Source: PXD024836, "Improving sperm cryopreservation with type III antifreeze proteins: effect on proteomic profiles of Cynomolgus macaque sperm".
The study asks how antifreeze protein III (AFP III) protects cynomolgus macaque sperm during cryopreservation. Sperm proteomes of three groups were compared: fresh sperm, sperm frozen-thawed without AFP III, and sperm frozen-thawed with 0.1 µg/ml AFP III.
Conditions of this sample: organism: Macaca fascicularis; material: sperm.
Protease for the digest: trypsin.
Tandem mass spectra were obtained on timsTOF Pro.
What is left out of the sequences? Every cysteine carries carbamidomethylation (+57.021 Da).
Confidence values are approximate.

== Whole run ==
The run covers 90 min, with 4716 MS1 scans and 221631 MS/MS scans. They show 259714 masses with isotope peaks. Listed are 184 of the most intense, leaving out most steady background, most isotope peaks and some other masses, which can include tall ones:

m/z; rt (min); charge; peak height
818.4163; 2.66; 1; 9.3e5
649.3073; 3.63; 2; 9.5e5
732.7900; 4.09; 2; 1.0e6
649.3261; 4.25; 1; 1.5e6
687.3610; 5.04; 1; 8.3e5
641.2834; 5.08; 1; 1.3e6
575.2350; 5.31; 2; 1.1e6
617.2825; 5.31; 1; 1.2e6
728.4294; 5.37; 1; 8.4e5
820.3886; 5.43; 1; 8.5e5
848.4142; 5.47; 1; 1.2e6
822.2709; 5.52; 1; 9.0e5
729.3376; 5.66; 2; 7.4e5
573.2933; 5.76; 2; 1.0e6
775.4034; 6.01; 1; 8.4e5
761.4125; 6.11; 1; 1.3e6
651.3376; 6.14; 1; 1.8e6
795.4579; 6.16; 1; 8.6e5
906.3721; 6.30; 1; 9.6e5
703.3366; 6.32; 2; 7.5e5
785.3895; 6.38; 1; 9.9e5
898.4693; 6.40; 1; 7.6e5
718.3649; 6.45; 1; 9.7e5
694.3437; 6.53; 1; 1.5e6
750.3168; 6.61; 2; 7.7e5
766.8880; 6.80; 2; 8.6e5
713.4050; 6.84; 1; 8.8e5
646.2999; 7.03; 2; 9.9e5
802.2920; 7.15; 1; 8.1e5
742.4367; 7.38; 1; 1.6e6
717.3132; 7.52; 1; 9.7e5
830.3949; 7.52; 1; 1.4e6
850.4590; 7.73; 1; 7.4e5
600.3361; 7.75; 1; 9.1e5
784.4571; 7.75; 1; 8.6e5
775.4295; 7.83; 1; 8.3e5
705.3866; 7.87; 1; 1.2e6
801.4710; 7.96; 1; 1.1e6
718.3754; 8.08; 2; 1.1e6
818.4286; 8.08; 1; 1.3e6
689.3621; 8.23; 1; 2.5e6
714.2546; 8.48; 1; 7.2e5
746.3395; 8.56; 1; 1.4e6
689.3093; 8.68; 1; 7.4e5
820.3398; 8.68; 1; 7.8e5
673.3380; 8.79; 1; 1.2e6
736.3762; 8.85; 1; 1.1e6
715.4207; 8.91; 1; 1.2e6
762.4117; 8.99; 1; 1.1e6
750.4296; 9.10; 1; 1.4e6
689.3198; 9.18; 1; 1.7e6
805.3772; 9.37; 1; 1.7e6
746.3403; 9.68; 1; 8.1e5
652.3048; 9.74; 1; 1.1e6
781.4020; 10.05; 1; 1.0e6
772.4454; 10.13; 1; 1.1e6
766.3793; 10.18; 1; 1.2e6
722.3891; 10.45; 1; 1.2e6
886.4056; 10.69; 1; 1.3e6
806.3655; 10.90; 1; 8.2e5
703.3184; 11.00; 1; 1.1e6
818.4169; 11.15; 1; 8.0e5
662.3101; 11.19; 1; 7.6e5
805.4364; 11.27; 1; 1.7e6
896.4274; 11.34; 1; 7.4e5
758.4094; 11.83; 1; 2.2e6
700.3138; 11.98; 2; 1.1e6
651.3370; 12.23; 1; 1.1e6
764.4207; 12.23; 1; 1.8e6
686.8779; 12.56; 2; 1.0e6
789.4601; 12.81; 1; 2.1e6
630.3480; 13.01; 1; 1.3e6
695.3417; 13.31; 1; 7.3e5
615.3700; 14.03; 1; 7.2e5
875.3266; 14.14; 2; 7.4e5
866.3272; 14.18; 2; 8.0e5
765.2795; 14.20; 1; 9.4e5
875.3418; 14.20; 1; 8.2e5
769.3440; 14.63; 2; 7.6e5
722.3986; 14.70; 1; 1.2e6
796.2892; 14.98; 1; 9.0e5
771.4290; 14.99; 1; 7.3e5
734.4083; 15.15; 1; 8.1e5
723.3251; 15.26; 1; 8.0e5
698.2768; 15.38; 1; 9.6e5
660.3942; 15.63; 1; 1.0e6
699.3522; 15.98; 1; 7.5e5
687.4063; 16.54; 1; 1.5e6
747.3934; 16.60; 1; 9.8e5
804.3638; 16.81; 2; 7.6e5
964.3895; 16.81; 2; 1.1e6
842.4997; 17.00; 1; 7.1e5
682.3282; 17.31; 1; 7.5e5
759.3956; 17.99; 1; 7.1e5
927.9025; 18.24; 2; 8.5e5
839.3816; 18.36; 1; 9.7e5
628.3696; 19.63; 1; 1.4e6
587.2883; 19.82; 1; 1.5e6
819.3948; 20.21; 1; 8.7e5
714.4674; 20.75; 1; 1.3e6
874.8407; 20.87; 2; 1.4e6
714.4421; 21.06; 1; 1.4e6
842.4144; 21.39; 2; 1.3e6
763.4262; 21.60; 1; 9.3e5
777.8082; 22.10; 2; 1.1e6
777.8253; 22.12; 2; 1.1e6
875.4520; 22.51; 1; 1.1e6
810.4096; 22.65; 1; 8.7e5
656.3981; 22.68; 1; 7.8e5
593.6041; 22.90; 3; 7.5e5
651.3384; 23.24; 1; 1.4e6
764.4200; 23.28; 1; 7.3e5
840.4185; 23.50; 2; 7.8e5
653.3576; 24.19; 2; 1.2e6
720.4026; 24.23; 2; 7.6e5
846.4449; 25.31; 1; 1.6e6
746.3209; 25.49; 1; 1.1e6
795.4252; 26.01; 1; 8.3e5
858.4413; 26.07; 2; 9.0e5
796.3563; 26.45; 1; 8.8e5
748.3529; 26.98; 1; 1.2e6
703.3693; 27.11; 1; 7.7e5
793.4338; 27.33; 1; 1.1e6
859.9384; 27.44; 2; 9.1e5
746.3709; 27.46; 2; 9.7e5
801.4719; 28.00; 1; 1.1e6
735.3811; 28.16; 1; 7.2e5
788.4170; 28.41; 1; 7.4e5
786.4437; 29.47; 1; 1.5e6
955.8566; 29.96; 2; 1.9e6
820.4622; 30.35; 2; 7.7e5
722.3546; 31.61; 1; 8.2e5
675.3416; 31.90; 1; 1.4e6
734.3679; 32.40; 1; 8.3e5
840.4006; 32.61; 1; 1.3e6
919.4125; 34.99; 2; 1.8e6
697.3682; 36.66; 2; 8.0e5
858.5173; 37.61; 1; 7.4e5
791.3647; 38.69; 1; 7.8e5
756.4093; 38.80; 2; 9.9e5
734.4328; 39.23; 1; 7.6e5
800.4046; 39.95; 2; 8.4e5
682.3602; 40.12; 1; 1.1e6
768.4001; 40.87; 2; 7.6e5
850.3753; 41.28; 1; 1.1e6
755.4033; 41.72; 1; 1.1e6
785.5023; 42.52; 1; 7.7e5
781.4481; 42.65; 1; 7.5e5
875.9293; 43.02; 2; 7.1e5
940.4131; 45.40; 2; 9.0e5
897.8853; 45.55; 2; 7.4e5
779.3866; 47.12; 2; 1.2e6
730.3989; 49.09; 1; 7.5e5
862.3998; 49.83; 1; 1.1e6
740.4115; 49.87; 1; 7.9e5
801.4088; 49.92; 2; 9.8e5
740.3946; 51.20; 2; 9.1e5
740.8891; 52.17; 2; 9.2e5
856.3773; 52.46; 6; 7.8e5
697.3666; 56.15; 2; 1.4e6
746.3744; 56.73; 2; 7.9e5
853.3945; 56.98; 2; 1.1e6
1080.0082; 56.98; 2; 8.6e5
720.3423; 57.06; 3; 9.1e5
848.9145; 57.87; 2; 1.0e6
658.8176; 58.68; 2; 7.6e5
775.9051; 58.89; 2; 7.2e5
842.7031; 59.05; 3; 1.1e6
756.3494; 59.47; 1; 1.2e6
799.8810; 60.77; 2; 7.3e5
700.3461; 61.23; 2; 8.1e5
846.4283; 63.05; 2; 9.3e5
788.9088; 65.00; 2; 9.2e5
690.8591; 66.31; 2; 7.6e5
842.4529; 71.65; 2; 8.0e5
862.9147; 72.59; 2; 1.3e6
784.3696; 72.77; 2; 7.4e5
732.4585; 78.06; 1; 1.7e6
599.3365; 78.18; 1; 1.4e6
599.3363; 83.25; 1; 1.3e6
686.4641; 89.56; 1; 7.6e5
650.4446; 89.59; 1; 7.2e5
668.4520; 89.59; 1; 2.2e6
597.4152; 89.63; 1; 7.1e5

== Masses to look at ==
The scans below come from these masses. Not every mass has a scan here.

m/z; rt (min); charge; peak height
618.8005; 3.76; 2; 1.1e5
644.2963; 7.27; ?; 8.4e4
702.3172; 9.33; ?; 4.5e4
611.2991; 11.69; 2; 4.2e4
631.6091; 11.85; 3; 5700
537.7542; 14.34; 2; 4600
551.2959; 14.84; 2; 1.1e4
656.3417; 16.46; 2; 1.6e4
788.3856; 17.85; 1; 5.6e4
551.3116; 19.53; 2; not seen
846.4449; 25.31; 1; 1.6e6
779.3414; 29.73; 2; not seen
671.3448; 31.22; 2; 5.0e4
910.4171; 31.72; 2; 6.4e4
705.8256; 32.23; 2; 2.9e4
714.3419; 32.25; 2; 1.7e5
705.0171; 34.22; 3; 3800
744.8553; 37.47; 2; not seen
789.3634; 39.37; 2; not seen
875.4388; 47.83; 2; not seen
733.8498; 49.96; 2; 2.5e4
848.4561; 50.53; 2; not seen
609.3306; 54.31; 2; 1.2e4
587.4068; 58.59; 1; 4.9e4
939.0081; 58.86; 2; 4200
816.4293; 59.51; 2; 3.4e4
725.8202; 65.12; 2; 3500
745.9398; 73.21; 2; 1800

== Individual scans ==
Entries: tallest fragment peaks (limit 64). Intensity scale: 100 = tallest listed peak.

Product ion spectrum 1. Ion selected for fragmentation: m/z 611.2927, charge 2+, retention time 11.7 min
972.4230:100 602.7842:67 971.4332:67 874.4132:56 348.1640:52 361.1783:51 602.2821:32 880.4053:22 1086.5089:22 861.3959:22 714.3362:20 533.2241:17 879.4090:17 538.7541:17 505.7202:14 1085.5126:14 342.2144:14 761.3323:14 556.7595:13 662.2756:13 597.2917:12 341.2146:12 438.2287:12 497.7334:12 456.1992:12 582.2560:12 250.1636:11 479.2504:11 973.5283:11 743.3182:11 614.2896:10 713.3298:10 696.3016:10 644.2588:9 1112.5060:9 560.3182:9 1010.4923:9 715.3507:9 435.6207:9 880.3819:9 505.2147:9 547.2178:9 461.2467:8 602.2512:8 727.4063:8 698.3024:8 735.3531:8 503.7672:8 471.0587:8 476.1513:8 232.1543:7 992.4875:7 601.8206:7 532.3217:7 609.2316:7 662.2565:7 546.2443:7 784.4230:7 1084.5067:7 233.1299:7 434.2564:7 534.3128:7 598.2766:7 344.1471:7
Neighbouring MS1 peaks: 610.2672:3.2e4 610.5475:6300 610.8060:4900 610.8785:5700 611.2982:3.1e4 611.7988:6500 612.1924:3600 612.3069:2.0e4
Fragment matches: 361.1783 y3 +EGR, 533.2241 y5 +GD, 662.2756 y6 +E, 761.3323 y7 +V, 874.4132 y8 +L, 971.4332 y9 +D(-h2o), 1084.5067 y10 +I, 348.1640 b3 +HID(-h2o), 461.2467 b4 +L, 560.3182 b5 +V, 861.3959 b8 +EGD, 344.1471 y3-17, 644.2588 y6-18, 743.3182 y7-18, 972.4230 b9-18, 602.2821 p-18(2+), 602.7842 p-17(2+)
Match: HID(-h2o)LVEGDEGR (highly likely)

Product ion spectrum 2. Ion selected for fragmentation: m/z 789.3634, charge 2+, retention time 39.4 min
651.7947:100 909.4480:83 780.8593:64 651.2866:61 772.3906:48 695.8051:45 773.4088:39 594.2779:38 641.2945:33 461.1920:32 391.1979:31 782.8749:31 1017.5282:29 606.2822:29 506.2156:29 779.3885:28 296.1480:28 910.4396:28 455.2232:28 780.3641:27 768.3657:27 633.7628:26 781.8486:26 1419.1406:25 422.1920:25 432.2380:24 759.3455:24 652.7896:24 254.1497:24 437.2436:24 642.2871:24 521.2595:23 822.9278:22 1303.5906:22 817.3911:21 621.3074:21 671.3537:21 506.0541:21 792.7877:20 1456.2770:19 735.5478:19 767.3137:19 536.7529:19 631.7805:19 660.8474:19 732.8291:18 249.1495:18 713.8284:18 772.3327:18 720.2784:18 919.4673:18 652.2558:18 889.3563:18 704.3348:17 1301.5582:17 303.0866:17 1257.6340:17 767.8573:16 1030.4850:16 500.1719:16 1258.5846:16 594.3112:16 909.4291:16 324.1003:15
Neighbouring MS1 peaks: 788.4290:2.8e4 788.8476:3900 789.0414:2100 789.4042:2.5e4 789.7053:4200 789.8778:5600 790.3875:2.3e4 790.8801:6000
Fragment matches: 437.2436 y3 +VYR, 671.3537 y5 +YA, 772.3906 y6 +T, 909.4480 y7 +H, 455.2232 y7(2+), 536.7529 y8(2+) +Y, 594.2779 y9(2+) +D, 1301.5582 y10 +N, 651.2866 y10(2+), 391.1979 b3 +YLN, 506.2156 b4 +D, 642.2871 y10-18(2+), 652.2558 b5-17, 780.3641 p-18(2+), 780.8593 p-17(2+)
Match: YLNDYHTYAVYR (almost certain)

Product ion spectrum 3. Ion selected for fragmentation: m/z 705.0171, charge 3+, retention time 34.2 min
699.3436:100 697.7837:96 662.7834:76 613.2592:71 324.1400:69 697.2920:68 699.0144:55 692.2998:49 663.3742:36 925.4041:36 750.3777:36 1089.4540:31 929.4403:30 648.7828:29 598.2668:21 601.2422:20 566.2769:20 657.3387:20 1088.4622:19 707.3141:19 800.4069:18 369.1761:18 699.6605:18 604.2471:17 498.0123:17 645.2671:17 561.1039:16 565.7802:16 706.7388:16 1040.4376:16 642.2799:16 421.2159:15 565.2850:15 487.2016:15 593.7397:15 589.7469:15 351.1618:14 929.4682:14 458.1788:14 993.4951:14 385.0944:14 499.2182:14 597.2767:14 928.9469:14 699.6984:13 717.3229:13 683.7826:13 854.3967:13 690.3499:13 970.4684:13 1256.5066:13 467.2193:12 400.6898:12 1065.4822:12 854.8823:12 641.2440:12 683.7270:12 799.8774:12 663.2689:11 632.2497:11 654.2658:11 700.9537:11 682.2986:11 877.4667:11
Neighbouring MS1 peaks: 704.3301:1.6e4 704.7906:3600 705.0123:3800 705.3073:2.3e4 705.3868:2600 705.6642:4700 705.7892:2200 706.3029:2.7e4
Fragment matches: 663.3742 y5, 877.4667 y7 +VD, 565.2850 y9(2+) +HD, 657.3387 y11(2+) +AL, 750.3777 y13(2+) +GE, 928.9469 y16(2+) +EEV, 400.6898 b7(2+), 369.1761 b3-17, 597.2767 b5-17, 854.3967 b8-17, 717.3229 b13-17(2+), 854.8823 b15-17(2+), 699.0144 p-18(3+), 699.3436 p-17(3+), 929.4403 y16(2+)+i
Match: QKEEVGEALHDVDFQQLK (highly likely)

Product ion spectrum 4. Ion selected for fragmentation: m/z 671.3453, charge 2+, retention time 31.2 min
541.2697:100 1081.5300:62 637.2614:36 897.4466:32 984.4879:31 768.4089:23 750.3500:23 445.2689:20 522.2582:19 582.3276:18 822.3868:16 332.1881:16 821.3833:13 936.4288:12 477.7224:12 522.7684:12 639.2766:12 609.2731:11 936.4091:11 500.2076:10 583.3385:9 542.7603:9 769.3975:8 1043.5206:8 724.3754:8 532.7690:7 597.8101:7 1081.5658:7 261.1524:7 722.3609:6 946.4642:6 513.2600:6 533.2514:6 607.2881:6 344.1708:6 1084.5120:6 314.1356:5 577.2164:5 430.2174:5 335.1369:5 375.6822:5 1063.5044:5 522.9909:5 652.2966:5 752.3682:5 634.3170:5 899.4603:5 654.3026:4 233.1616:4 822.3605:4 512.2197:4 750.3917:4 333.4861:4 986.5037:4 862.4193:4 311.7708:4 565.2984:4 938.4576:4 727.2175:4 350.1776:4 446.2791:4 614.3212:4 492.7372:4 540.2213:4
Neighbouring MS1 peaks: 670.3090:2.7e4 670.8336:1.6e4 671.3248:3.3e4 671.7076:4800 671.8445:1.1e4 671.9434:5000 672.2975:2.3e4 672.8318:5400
Fragment matches: 261.1524 y2 +NK, 332.1881 y3 +A, 445.2689 y4 +I, 582.3276 y5 +H, 768.4089 y6 +W, 897.4466 y7 +E, 492.7372 y8(2+) +S, 597.8101 y10(2+) +LP, 1081.5300 b9, 541.2697 b9(2+), 565.2984 y5-17, 233.1616 a2, 500.2076 internal PSEW, 637.2614 internal PSEWH, 750.3500 internal PSEWHI
Match: FLPSEWHIANK (almost certain)

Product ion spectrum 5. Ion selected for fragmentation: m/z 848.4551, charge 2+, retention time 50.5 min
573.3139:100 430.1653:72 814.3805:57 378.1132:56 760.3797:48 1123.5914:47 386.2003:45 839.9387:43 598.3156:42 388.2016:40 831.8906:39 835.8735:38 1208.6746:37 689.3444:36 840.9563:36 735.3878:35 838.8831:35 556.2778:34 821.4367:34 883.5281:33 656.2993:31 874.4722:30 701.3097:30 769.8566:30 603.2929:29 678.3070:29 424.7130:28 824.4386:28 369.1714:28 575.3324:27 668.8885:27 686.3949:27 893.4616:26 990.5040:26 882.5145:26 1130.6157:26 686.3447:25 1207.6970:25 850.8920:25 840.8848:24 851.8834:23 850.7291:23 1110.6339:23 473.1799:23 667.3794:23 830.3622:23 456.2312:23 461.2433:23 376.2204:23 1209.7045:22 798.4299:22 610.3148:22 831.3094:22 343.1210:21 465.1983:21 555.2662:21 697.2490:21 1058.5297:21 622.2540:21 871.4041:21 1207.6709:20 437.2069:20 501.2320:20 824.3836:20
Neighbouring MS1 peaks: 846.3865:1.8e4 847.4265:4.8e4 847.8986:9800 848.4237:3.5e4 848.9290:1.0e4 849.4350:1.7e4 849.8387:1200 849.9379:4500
Fragment matches: 573.3139 y5, 686.3949 y6 +L, 882.5145 y8 +PV, 1110.6339 y10 +DL, 1207.6970 y11 +P, 701.3097 b7, 814.3805 b8 +L, 456.2312 b9(2+) +P, 1123.5914 b11 +VL, 343.1210 b4-18, 839.9387 p-17(2+)
Match: (ac)-SSSGKPDLPVLPTDLK (highly likely)

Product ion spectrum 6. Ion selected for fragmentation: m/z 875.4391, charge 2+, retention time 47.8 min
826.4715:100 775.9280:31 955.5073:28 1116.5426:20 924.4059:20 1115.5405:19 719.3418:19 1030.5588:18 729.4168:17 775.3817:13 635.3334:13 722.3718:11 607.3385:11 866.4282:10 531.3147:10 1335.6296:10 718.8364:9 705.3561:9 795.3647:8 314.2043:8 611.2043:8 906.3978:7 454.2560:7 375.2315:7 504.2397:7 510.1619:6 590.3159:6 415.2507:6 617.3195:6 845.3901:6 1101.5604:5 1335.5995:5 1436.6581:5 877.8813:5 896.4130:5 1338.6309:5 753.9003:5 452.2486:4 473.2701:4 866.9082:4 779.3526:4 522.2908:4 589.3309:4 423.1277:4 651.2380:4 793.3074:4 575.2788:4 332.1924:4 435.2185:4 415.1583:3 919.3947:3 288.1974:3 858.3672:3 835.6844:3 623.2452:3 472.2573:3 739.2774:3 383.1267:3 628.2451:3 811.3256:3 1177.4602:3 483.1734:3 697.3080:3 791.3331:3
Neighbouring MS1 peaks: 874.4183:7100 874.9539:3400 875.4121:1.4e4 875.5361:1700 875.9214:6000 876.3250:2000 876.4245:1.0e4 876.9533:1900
Fragment matches: 288.1974 y2 +LR, 375.2315 y3 +S, 531.3147 y5 +GV, 729.4168 y7 +PT, 826.4715 y8 +P, 955.5073 y9 +E, 1115.5405 y10 +C, 1335.6296 y12 +GY, 1436.6581 y13 +T, 718.8364 y13(2+), 775.3817 y14(2+) +L, 314.2043 b3 +SLL, 415.2507 b4 +T, 635.3334 b6 +GY, 795.3647 b7 +C, 924.4059 b8 +E, 454.2560 b5-18, 617.3195 b6-18, 906.3978 b8-18, 607.3385 a6, 896.4130 a8, 866.4282 p-18(2+), 435.2185 internal LTGY, 452.2486 internal PPTGV, 510.1619 internal GYCE, 1116.5426 y10+i
Match: SLLTGYCEPPTGVSLR (almost certain)

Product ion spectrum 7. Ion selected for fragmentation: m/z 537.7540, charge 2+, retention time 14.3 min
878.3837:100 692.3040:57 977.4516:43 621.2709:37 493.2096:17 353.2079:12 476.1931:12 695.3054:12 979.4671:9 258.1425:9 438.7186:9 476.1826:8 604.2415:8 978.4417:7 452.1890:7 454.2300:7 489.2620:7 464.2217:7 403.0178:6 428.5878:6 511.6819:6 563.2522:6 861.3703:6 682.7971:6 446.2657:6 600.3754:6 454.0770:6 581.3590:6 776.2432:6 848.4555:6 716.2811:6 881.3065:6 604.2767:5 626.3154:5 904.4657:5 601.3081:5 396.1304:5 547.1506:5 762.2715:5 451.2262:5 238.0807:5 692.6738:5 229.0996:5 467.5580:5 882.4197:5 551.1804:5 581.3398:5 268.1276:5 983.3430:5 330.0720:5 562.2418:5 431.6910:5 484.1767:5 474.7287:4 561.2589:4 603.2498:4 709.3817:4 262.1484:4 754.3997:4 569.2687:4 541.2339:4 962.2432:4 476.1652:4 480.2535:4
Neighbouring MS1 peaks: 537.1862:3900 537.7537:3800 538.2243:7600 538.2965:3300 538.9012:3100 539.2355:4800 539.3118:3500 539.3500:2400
Fragment matches: 262.1484 y2 +SR, 493.2096 y4 +CA, 621.2709 y5 +Q, 692.3040 y6 +A, 878.3837 y7 +W, 977.4516 y8 +V, 476.1826 y4-17, 604.2415 y5-17
Match: PVWAQCASR (almost certain)

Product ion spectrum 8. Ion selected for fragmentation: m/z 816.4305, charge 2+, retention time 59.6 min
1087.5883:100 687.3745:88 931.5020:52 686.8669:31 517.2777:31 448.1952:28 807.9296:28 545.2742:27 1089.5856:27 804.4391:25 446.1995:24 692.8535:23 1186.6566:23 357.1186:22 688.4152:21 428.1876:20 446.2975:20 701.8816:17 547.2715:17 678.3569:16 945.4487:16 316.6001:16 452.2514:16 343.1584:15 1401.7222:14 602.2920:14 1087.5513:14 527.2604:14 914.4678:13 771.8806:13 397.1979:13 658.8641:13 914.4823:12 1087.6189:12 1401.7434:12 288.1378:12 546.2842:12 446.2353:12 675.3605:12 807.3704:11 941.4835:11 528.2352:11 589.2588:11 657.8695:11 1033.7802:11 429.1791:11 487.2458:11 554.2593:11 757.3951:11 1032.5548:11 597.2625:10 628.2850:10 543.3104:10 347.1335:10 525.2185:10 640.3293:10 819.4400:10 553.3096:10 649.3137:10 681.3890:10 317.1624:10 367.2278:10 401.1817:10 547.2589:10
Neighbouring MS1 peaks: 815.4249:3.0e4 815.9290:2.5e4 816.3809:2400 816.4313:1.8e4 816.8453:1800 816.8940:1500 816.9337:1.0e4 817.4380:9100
Fragment matches: 446.2975 y4, 688.4152 y6 +LE, 931.5020 y8 +QD, 1087.5883 y10 +GV, 1186.6566 y11 +V, 657.8695 y12(2+) +Q, 1401.7434 y13 +S, 446.1995 b4, 545.2742 b5 +V, 602.2920 b6 +G, 914.4823 y8-17, 692.8535 y13-17(2+), 428.1876 b4-18, 429.1791 b4-17, 527.2604 b5-18, 528.2352 b5-17, 517.2777 a5, 807.9296 p-17(2+), 343.1584 internal VQD, 347.1335 internal MSQ
Match: VMSQVGVQDLESLVK (almost certain)

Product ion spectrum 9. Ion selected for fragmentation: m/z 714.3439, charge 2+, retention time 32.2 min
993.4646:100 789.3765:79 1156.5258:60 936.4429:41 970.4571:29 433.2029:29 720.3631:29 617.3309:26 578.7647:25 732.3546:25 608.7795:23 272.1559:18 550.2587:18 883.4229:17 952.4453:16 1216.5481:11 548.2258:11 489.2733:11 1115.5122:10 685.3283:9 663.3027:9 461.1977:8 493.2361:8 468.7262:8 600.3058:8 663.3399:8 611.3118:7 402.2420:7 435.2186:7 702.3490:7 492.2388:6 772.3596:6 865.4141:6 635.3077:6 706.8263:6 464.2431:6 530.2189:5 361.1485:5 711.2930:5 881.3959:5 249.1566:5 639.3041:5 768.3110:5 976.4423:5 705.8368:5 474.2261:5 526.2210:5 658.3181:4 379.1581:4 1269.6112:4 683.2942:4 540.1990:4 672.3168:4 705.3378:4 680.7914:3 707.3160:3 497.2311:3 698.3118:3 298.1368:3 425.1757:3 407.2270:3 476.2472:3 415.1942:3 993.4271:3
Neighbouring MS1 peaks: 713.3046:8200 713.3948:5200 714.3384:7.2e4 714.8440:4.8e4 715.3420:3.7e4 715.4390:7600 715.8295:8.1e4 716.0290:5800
Fragment matches: 402.2420 y3 +NLR, 489.2733 y4 +S, 617.3309 y5 +Q, 732.3546 y6 +D, 789.3765 y7 +G, 936.4429 y8 +F, 468.7262 y8(2+), 993.4646 y9 +G, 497.2311 y9(2+), 1156.5258 y10 +Y, 578.7647 y10(2+), 1269.6112 y11 +I, 635.3077 y11(2+), 272.1559 b3 +SAI, 435.2186 b4 +Y, 492.2388 b5 +G, 639.3041 b6 +F, 600.3058 y5-17, 976.4423 y9-17, 474.2261 b5-18, 407.2270 a4, 464.2431 a5, 611.3118 a6, 705.3378 p-18(2+), 425.1757 internal YGFG, 705.8368 p-18(2+)+i
Match: SAIYGFGDQSNLR (almost certain)

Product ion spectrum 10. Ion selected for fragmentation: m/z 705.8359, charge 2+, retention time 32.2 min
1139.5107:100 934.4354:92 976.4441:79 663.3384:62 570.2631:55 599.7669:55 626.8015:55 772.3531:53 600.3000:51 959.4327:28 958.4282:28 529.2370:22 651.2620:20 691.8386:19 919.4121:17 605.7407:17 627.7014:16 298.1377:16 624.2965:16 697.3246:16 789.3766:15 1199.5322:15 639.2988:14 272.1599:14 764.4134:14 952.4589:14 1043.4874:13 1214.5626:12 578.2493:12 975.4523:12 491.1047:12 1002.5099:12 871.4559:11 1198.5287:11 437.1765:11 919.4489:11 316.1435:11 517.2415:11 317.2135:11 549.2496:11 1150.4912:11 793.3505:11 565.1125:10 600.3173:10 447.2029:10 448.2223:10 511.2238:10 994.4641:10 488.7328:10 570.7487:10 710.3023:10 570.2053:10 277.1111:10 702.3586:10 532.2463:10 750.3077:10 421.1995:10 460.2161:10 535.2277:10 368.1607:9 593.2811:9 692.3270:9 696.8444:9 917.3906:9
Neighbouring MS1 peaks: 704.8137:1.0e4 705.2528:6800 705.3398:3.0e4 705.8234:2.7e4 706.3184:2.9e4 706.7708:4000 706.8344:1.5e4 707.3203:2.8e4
Fragment matches: 600.3173 y5, 772.3531 y7 +GD, 919.4121 y8 +F, 460.2161 y8(2+), 976.4441 y9 +G, 488.7328 y9(2+), 1139.5107 y10 +Y, 570.2631 y10(2+), 626.8015 y11(2+) +I, 272.1599 b3 +SAI, 958.4282 y9-18, 959.4327 y9-17, 793.3505 b8-18, 696.8444 p-18(2+), 697.3246 p-17(2+), 298.1377 internal SN(-nh3)L, 368.1607 internal YGF
Match: SAIYGFGDQSN(-nh3)LR (less likely) or SAIYGFGDQ(-nh3)SNLR (less likely)

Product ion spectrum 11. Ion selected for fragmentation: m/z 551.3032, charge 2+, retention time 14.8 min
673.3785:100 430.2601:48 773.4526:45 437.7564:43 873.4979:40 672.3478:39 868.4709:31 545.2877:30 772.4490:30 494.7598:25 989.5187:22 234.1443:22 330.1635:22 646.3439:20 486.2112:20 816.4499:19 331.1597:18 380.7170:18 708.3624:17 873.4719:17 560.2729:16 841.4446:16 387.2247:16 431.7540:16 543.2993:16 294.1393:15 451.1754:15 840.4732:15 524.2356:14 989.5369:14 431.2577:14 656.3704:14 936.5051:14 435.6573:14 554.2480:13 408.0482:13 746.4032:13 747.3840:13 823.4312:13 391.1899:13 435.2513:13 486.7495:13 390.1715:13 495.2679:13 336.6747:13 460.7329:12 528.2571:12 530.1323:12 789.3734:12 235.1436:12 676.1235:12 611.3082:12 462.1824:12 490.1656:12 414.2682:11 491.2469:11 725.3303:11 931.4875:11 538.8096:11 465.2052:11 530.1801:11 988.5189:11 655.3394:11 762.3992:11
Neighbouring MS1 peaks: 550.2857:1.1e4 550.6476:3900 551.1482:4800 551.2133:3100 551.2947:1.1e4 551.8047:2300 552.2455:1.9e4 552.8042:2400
Fragment matches: 234.1443 y2 +SK, 430.2601 y4 +PV, 545.2877 y5 +D, 673.3785 y6 +K, 772.4490 y7 +V, 873.4979 y8 +T, 988.5189 y9 +D, 494.7598 y9(2+), 330.1635 b3 +IDT, 672.3478 b6 +VKD, 336.6747 b6(2+), 868.4709 b8 +PV, 528.2571 y5-17, 840.4732 a8
Match: IDTVKDPVSK (almost certain)

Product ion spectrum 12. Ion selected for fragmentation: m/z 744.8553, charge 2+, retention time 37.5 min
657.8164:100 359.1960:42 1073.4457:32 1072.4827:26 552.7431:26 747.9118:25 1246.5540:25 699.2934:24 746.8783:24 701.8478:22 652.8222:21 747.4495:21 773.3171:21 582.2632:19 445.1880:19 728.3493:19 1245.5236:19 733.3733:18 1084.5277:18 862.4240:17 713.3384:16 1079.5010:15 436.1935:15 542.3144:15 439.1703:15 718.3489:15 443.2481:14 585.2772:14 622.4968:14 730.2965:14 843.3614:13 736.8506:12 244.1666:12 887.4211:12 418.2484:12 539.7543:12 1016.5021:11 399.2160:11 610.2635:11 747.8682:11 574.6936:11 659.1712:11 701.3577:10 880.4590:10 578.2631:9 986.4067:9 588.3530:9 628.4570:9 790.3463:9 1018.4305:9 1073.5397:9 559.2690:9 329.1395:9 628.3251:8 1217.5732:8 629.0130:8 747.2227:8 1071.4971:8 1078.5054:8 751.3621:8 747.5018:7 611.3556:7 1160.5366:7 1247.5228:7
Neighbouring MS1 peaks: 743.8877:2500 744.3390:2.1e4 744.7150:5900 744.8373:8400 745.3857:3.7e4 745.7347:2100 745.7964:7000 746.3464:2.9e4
Fragment matches: 244.1666 y2 +PK, 359.1960 y3 +D, 1073.5397 y9, 657.8164 y12(2+) +PGS, 701.3577 y13(2+) +S, 329.1395 b4, 610.2635 b7 +SGH, 773.3171 b8 +Y, 862.4240 y7-17, 582.2632 a7, 436.1935 internal PGSGH
Match: SSPGSGHYMLLDPK (almost certain)

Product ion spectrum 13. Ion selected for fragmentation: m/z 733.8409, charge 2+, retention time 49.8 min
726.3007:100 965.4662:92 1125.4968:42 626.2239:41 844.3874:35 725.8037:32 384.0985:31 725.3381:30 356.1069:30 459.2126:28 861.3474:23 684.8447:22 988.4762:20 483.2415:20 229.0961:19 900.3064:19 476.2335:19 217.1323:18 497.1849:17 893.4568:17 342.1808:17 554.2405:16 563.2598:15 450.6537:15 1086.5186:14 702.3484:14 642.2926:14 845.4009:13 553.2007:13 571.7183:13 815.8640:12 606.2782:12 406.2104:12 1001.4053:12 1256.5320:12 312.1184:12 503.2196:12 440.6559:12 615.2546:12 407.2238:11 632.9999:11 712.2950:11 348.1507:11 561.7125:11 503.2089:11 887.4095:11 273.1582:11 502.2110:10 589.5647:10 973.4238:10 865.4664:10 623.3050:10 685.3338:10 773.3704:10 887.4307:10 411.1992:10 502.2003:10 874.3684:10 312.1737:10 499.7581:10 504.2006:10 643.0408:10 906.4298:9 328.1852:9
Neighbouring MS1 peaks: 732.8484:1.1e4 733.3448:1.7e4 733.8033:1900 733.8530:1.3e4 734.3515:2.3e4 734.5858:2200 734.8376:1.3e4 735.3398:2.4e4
Fragment matches: 406.2104 y3 +MQK, 965.4662 y8, 483.2415 y8(2+), 1125.4968 y9 +C, 563.2598 y9(2+), 1256.5320 y10 +M, 342.1808 b3 +PLM, 502.2110 b4 +C, 861.3474 b7 +PFD, 554.2405 y9-18(2+), 725.3381 p-17(2+)
Match: PLMCPFDVTMQK (about even)

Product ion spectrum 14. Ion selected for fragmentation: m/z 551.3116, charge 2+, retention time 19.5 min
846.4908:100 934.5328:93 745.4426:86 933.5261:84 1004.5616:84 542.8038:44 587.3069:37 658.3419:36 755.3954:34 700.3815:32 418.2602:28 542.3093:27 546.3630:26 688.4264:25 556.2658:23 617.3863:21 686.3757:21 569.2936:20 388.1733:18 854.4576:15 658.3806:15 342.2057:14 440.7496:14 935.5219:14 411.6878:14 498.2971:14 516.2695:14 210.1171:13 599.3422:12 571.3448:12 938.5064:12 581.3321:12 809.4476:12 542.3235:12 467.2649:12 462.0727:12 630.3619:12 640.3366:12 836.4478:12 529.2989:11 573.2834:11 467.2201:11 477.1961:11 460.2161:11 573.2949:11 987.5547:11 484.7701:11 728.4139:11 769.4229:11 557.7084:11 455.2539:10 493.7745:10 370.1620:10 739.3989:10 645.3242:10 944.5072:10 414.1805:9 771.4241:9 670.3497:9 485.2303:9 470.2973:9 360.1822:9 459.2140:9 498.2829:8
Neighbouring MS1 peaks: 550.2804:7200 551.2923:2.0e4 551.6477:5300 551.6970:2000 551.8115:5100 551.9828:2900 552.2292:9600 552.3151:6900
Fragment matches: 418.2602 y4, 617.3863 y6 +AK, 688.4264 y7 +A, 745.4426 y8 +G, 846.4908 y9 +T, 933.5261 y10 +S, 467.2649 y10(2+), 1004.5616 y11 +A, 485.2303 b6, 556.2658 b7 +A, 755.3954 b9 +KA, 854.4576 b10 +V, 728.4139 y8-17, 493.7745 y11-18(2+), 467.2201 b6-18, 836.4478 b10-18, 542.3093 p-18(2+), 542.8038 p-17(2+), 934.5328 y10+i
Match: PASTGAAKAVTK (almost certain)

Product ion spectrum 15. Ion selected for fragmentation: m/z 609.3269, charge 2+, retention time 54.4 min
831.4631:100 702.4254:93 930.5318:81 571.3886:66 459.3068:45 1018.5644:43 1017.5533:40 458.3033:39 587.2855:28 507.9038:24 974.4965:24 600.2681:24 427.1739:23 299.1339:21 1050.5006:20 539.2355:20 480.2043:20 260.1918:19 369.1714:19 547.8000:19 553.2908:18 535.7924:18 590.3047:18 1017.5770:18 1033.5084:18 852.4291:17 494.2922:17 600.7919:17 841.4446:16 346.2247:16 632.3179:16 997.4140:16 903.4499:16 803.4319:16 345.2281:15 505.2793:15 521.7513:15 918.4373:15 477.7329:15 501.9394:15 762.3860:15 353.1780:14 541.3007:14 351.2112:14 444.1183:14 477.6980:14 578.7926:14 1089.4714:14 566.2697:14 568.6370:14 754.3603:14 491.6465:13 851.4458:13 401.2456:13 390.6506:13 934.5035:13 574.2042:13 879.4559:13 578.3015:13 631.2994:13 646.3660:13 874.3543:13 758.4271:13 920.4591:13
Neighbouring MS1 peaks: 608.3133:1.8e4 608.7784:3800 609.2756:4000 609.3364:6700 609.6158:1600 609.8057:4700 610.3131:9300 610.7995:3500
Fragment matches: 345.2281 y3 +LGR, 458.3033 y4 +I, 571.3886 y5 +L, 702.4254 y6 +M, 831.4631 y7 +E, 930.5318 y8 +V, 1017.5770 y9 +S, 369.1714 b4-18
Match: AESVEMLILGR (almost certain)

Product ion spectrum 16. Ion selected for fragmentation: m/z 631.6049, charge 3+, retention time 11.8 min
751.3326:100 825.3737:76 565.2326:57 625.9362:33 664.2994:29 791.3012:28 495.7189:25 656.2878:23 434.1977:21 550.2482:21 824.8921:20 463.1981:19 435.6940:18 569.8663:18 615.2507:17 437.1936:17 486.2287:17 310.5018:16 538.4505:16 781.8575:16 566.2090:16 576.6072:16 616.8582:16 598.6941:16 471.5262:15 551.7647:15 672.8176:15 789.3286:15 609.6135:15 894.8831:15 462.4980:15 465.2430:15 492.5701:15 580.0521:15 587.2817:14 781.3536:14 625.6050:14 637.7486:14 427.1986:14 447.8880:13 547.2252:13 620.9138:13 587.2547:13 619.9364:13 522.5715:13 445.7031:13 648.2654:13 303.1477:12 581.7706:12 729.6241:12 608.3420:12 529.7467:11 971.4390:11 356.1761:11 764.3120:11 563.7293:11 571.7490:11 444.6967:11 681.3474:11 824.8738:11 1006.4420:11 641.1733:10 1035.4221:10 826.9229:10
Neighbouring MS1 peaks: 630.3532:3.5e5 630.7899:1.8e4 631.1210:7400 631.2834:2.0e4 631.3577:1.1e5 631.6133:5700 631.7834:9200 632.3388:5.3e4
Fragment matches: 434.1977 y4, 565.2326 y5 +M, 664.2994 y6 +V, 751.3326 y7 +S, 444.6967 y8(2+) +H, 551.7647 y10(2+) +IT, 781.3536 y14(2+), 824.8921 y15(2+) +S, 791.3012 b7, 571.7490 b10(2+) +ITH, 615.2507 b11(2+) +S, 547.2252 y5-18, 435.6940 y8-18(2+), 971.4390 y9-18, 486.2287 y9-18(2+), 656.2878 b12-17(2+), 625.6050 p-18(3+), 625.9362 p-17(3+), 781.8575 y14(2+)+i
Match: DESSDKEITHSVMDSGR (almost certain)

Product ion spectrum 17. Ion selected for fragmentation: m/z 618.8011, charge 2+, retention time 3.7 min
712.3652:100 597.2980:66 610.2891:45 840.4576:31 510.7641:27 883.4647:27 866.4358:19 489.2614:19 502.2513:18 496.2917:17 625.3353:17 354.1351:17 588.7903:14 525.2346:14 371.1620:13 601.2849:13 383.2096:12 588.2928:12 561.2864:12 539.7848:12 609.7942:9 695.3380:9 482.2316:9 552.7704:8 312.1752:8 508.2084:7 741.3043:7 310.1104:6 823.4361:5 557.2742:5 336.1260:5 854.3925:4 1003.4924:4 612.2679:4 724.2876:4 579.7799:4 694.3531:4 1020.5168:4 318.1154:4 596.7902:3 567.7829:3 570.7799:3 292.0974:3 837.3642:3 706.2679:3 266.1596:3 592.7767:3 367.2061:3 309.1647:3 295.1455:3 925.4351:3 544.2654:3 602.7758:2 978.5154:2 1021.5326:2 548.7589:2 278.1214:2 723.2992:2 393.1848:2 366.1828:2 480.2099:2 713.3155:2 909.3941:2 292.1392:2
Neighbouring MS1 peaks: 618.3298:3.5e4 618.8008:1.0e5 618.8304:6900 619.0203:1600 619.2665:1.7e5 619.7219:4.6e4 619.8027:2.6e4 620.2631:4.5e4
Fragment matches: 312.1752 y2 +HR, 383.2096 y3 +A, 496.2917 y4 +I, 625.3353 y5 +E, 712.3652 y6 +S, 883.4647 y7 +K(carb), 1020.5168 y8 +H, 510.7641 y8(2+), 561.2864 y9(2+) +T, 354.1351 b3 +DTH, 525.2346 b4 +K(carb), 612.2679 b5 +S, 741.3043 b6 +E, 371.1620 b6(2+), 854.3925 b7 +I, 925.4351 b8 +A, 295.1455 y2-17, 366.1828 y3-17, 694.3531 y6-18, 695.3380 y6-17, 866.4358 y7-17, 1003.4924 y8-17, 502.2513 y8-17(2+), 552.7704 y9-17(2+), 336.1260 b3-18, 508.2084 b4-17, 723.2992 b6-18, 724.2876 b6-17, 837.3642 b7-17, 713.3155 a6, 609.7942 p-18(2+), 610.2891 p-17(2+), 309.1647 internal HK(carb)
Match: DTHK(carb)SEIAHR (highly likely)

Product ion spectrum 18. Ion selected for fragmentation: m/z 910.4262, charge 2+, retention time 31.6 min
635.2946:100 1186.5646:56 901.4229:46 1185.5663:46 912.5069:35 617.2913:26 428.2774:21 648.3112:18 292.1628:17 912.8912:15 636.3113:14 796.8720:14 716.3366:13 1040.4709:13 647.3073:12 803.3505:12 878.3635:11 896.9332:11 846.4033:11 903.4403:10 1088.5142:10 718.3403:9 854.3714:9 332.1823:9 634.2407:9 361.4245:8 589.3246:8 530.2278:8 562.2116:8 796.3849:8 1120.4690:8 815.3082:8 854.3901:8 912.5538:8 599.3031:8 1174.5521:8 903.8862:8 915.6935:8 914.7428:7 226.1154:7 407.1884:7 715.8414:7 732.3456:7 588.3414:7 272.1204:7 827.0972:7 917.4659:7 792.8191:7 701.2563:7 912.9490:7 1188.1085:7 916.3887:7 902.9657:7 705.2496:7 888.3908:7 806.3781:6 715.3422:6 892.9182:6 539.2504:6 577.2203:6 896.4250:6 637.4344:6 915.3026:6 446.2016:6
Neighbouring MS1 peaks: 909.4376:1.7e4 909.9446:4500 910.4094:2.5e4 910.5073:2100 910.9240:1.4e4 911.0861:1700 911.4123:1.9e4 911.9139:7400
Fragment matches: 647.3073 y5, 718.3403 y6 +A, 878.3635 y7 +C, 1088.5142 y9 +PL, 1185.5663 y10 +P, 796.3849 y13(2+) +YKD, 635.2946 b5, 732.3456 b6 +P, 617.2913 b5-18, 901.4229 p-18(2+), 407.1884 internal YKD, 1186.5646 y10+i
Match: EVYKDPPLCAWEANK (highly likely)

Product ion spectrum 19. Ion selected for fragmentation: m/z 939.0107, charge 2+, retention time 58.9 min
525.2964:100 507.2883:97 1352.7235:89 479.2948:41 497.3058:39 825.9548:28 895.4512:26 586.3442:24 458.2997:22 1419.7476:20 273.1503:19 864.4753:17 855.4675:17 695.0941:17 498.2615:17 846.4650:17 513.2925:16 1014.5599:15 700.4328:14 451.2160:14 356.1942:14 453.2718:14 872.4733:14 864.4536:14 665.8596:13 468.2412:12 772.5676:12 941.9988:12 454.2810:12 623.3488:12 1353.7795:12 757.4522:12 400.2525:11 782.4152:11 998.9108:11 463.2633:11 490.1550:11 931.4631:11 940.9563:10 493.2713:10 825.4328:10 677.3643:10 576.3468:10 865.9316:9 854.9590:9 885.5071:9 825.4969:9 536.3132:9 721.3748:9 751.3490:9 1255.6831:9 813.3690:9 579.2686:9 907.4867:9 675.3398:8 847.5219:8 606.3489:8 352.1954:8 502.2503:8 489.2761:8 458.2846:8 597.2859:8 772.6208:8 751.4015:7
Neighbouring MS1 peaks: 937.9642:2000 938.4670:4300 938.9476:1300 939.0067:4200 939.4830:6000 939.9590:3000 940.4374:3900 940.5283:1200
Fragment matches: 458.2997 y4, 586.3442 y5 +Q, 885.5071 y8 +EGL, 507.2883 y10(2+) +GA, 1255.6831 y12 +EL, 1352.7235 y13 +P, 525.2964 b6, 751.4015 b8 +PE, 864.4753 b9 +L, 1419.7476 b15, 846.4650 b9-18, 497.3058 a6, 468.2412 internal PELGA, 597.2859 internal PELGAE
Match: GLGPTVPELGAEGLQPLTK (about even)

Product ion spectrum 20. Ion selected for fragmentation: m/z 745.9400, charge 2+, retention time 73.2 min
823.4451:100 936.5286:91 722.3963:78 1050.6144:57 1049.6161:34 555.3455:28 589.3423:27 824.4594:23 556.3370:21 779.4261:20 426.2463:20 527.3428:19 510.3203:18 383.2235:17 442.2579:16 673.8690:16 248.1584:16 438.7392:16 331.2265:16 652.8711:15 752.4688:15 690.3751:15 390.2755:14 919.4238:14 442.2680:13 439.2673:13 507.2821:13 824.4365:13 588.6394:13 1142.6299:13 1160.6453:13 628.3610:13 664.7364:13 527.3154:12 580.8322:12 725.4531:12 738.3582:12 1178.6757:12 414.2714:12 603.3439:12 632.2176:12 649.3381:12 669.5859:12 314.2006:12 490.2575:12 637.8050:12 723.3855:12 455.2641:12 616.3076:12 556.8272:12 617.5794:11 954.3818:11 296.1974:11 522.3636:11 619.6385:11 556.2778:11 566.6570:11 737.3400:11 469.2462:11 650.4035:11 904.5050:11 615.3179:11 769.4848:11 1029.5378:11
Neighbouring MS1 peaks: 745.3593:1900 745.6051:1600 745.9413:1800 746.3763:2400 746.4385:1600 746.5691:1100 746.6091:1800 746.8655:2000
Fragment matches: 248.1584 y2 +TK, 722.3963 y6, 823.4451 y7 +T, 936.5286 y8 +L, 1049.6161 y9 +L, 589.3423 y10(2+) +Q, 314.2006 b3 +SLL, 442.2680 b4 +Q, 555.3455 b5 +L, 769.4848 b7 +LT, 507.2821 y4-17, 1160.6453 y10-17, 580.8322 y10-17(2+), 296.1974 b3-18, 752.4688 b7-17
Match: SLLQLLTPTYITK (almost certain)

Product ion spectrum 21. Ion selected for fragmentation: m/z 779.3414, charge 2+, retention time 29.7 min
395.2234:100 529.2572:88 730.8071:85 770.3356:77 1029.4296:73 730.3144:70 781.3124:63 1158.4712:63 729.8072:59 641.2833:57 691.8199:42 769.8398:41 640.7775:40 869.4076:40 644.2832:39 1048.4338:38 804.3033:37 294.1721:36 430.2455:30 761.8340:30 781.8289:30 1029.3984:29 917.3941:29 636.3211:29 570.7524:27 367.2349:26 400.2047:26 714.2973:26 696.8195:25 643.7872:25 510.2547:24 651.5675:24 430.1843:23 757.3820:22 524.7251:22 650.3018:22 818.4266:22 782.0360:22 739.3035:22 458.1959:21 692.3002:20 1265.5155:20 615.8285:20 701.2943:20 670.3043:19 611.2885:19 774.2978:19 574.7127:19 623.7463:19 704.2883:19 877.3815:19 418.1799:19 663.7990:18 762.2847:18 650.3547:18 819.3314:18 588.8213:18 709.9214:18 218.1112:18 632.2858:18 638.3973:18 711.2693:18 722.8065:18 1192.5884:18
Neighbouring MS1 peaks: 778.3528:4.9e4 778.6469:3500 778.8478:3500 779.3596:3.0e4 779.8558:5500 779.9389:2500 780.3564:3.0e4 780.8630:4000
Fragment matches: 395.2234 y3 +TFK, 510.2547 y4 +D, 641.2833 y5 +M, 869.4076 y7 +DI, 1029.4296 y8 +C, 1158.4712 y9 +E, 643.7872 y10(2+) +K, 701.2943 y11(2+) +D, 729.8072 y12(2+) +G, 529.2572 b5, 804.3033 b7 +CD, 917.3941 b8 +I, 1048.4338 b9 +M, 524.7251 b9(2+), 692.3002 y11-18(2+), 623.7463 b11-18(2+), 770.3356 p-18(2+), 730.3144 y12(2+)+i
Match: VGDKECDIMDTFK (almost certain)

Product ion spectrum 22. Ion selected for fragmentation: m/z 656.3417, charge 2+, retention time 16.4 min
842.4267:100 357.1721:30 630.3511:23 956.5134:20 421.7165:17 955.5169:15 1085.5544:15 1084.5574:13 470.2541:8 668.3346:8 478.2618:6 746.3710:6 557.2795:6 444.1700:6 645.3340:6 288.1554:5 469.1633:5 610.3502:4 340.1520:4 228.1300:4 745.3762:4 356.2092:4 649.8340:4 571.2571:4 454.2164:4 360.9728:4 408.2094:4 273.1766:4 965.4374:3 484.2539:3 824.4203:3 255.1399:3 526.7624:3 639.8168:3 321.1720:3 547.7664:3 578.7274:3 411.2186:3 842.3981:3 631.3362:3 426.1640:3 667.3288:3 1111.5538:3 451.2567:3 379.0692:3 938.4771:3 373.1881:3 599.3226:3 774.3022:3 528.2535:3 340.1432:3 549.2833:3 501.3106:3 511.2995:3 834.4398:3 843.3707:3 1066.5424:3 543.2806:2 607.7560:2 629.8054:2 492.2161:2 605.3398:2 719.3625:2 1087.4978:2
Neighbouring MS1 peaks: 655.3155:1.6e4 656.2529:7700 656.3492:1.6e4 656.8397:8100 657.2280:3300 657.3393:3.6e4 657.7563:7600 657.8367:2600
Fragment matches: 501.3106 y4, 630.3511 y5 +E, 745.3762 y6 +D, 373.1881 y6(2+), 842.4267 y7 +P, 421.7165 y7(2+), 955.5169 y8 +L, 478.2618 y8(2+), 1084.5574 y9 +E, 599.3226 y10(2+) +L, 228.1300 b2 +NL, 357.1721 b3 +E, 470.2541 b4 +L, 255.1399 y2-17, 824.4203 y7-18, 938.4771 y8-17, 1066.5424 y9-18, 340.1520 b3-17, 1085.5544 y9+i
Match: NLELPDETKPR (almost certain)

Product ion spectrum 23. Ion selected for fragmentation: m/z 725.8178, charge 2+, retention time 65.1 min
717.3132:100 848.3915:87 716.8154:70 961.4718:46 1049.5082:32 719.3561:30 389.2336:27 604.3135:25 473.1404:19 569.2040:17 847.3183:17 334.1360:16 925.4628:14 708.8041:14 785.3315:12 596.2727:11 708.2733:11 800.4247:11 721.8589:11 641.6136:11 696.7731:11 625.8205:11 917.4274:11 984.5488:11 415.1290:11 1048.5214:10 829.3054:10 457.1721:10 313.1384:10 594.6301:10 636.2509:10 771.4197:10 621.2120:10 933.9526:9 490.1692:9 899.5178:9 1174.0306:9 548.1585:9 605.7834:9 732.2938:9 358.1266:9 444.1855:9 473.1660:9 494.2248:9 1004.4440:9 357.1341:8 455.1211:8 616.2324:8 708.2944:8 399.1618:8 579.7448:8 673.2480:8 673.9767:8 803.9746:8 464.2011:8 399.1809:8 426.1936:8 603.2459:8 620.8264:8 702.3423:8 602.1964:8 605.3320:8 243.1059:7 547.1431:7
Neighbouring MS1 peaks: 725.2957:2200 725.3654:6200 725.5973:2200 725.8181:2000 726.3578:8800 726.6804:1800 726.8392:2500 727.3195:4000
Fragment matches: 389.2336 y3 +IEK, 604.3135 y5 +SQ, 719.3561 y6 +D, 848.3915 y7 +E, 961.4718 y8 +L, 1048.5214 y9 +S, 243.1059 b2 +QN, 490.1692 b4 +CS, 603.2459 b5 +L, 732.2938 b6 +E, 847.3183 b7 +D, 596.2727 y10-17(2+), 473.1404 b4-17, 829.3054 b7-18, 716.8154 p-18(2+), 717.3132 p-17(2+)
Match: QNCSLEDSQIEK (almost certain)

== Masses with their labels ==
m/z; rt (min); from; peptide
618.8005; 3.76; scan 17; DTHK(carb)SEIAHR
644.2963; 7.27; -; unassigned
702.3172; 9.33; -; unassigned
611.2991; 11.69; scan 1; HID(-h2o)LVEGDEGR
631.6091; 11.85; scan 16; DESSDKEITHSVMDSGR
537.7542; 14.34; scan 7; PVWAQCASR
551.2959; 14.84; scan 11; IDTVKDPVSK
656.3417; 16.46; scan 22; NLELPDETKPR
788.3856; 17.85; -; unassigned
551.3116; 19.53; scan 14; PASTGAAKAVTK
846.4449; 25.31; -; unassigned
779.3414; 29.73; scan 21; VGDKECDIMDTFK
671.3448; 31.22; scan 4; FLPSEWHIANK
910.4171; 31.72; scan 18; EVYKDPPLCAWEANK
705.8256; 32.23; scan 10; SAIYGFGDQSN(-nh3)LR (only a guess)
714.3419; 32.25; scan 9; SAIYGFGDQSNLR
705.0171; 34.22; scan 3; QKEEVGEALHDVDFQQLK
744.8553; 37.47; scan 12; SSPGSGHYMLLDPK
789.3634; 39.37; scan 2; YLNDYHTYAVYR
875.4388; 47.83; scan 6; SLLTGYCEPPTGVSLR
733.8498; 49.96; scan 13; PLMCPFDVTMQK (uncertain)
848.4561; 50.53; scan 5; (ac)-SSSGKPDLPVLPTDLK
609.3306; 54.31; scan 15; AESVEMLILGR
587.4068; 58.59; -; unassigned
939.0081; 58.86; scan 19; GLGPTVPELGAEGLQPLTK (uncertain)
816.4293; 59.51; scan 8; VMSQVGVQDLESLVK
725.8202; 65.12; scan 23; QNCSLEDSQIEK
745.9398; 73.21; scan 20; SLLQLLTPTYITK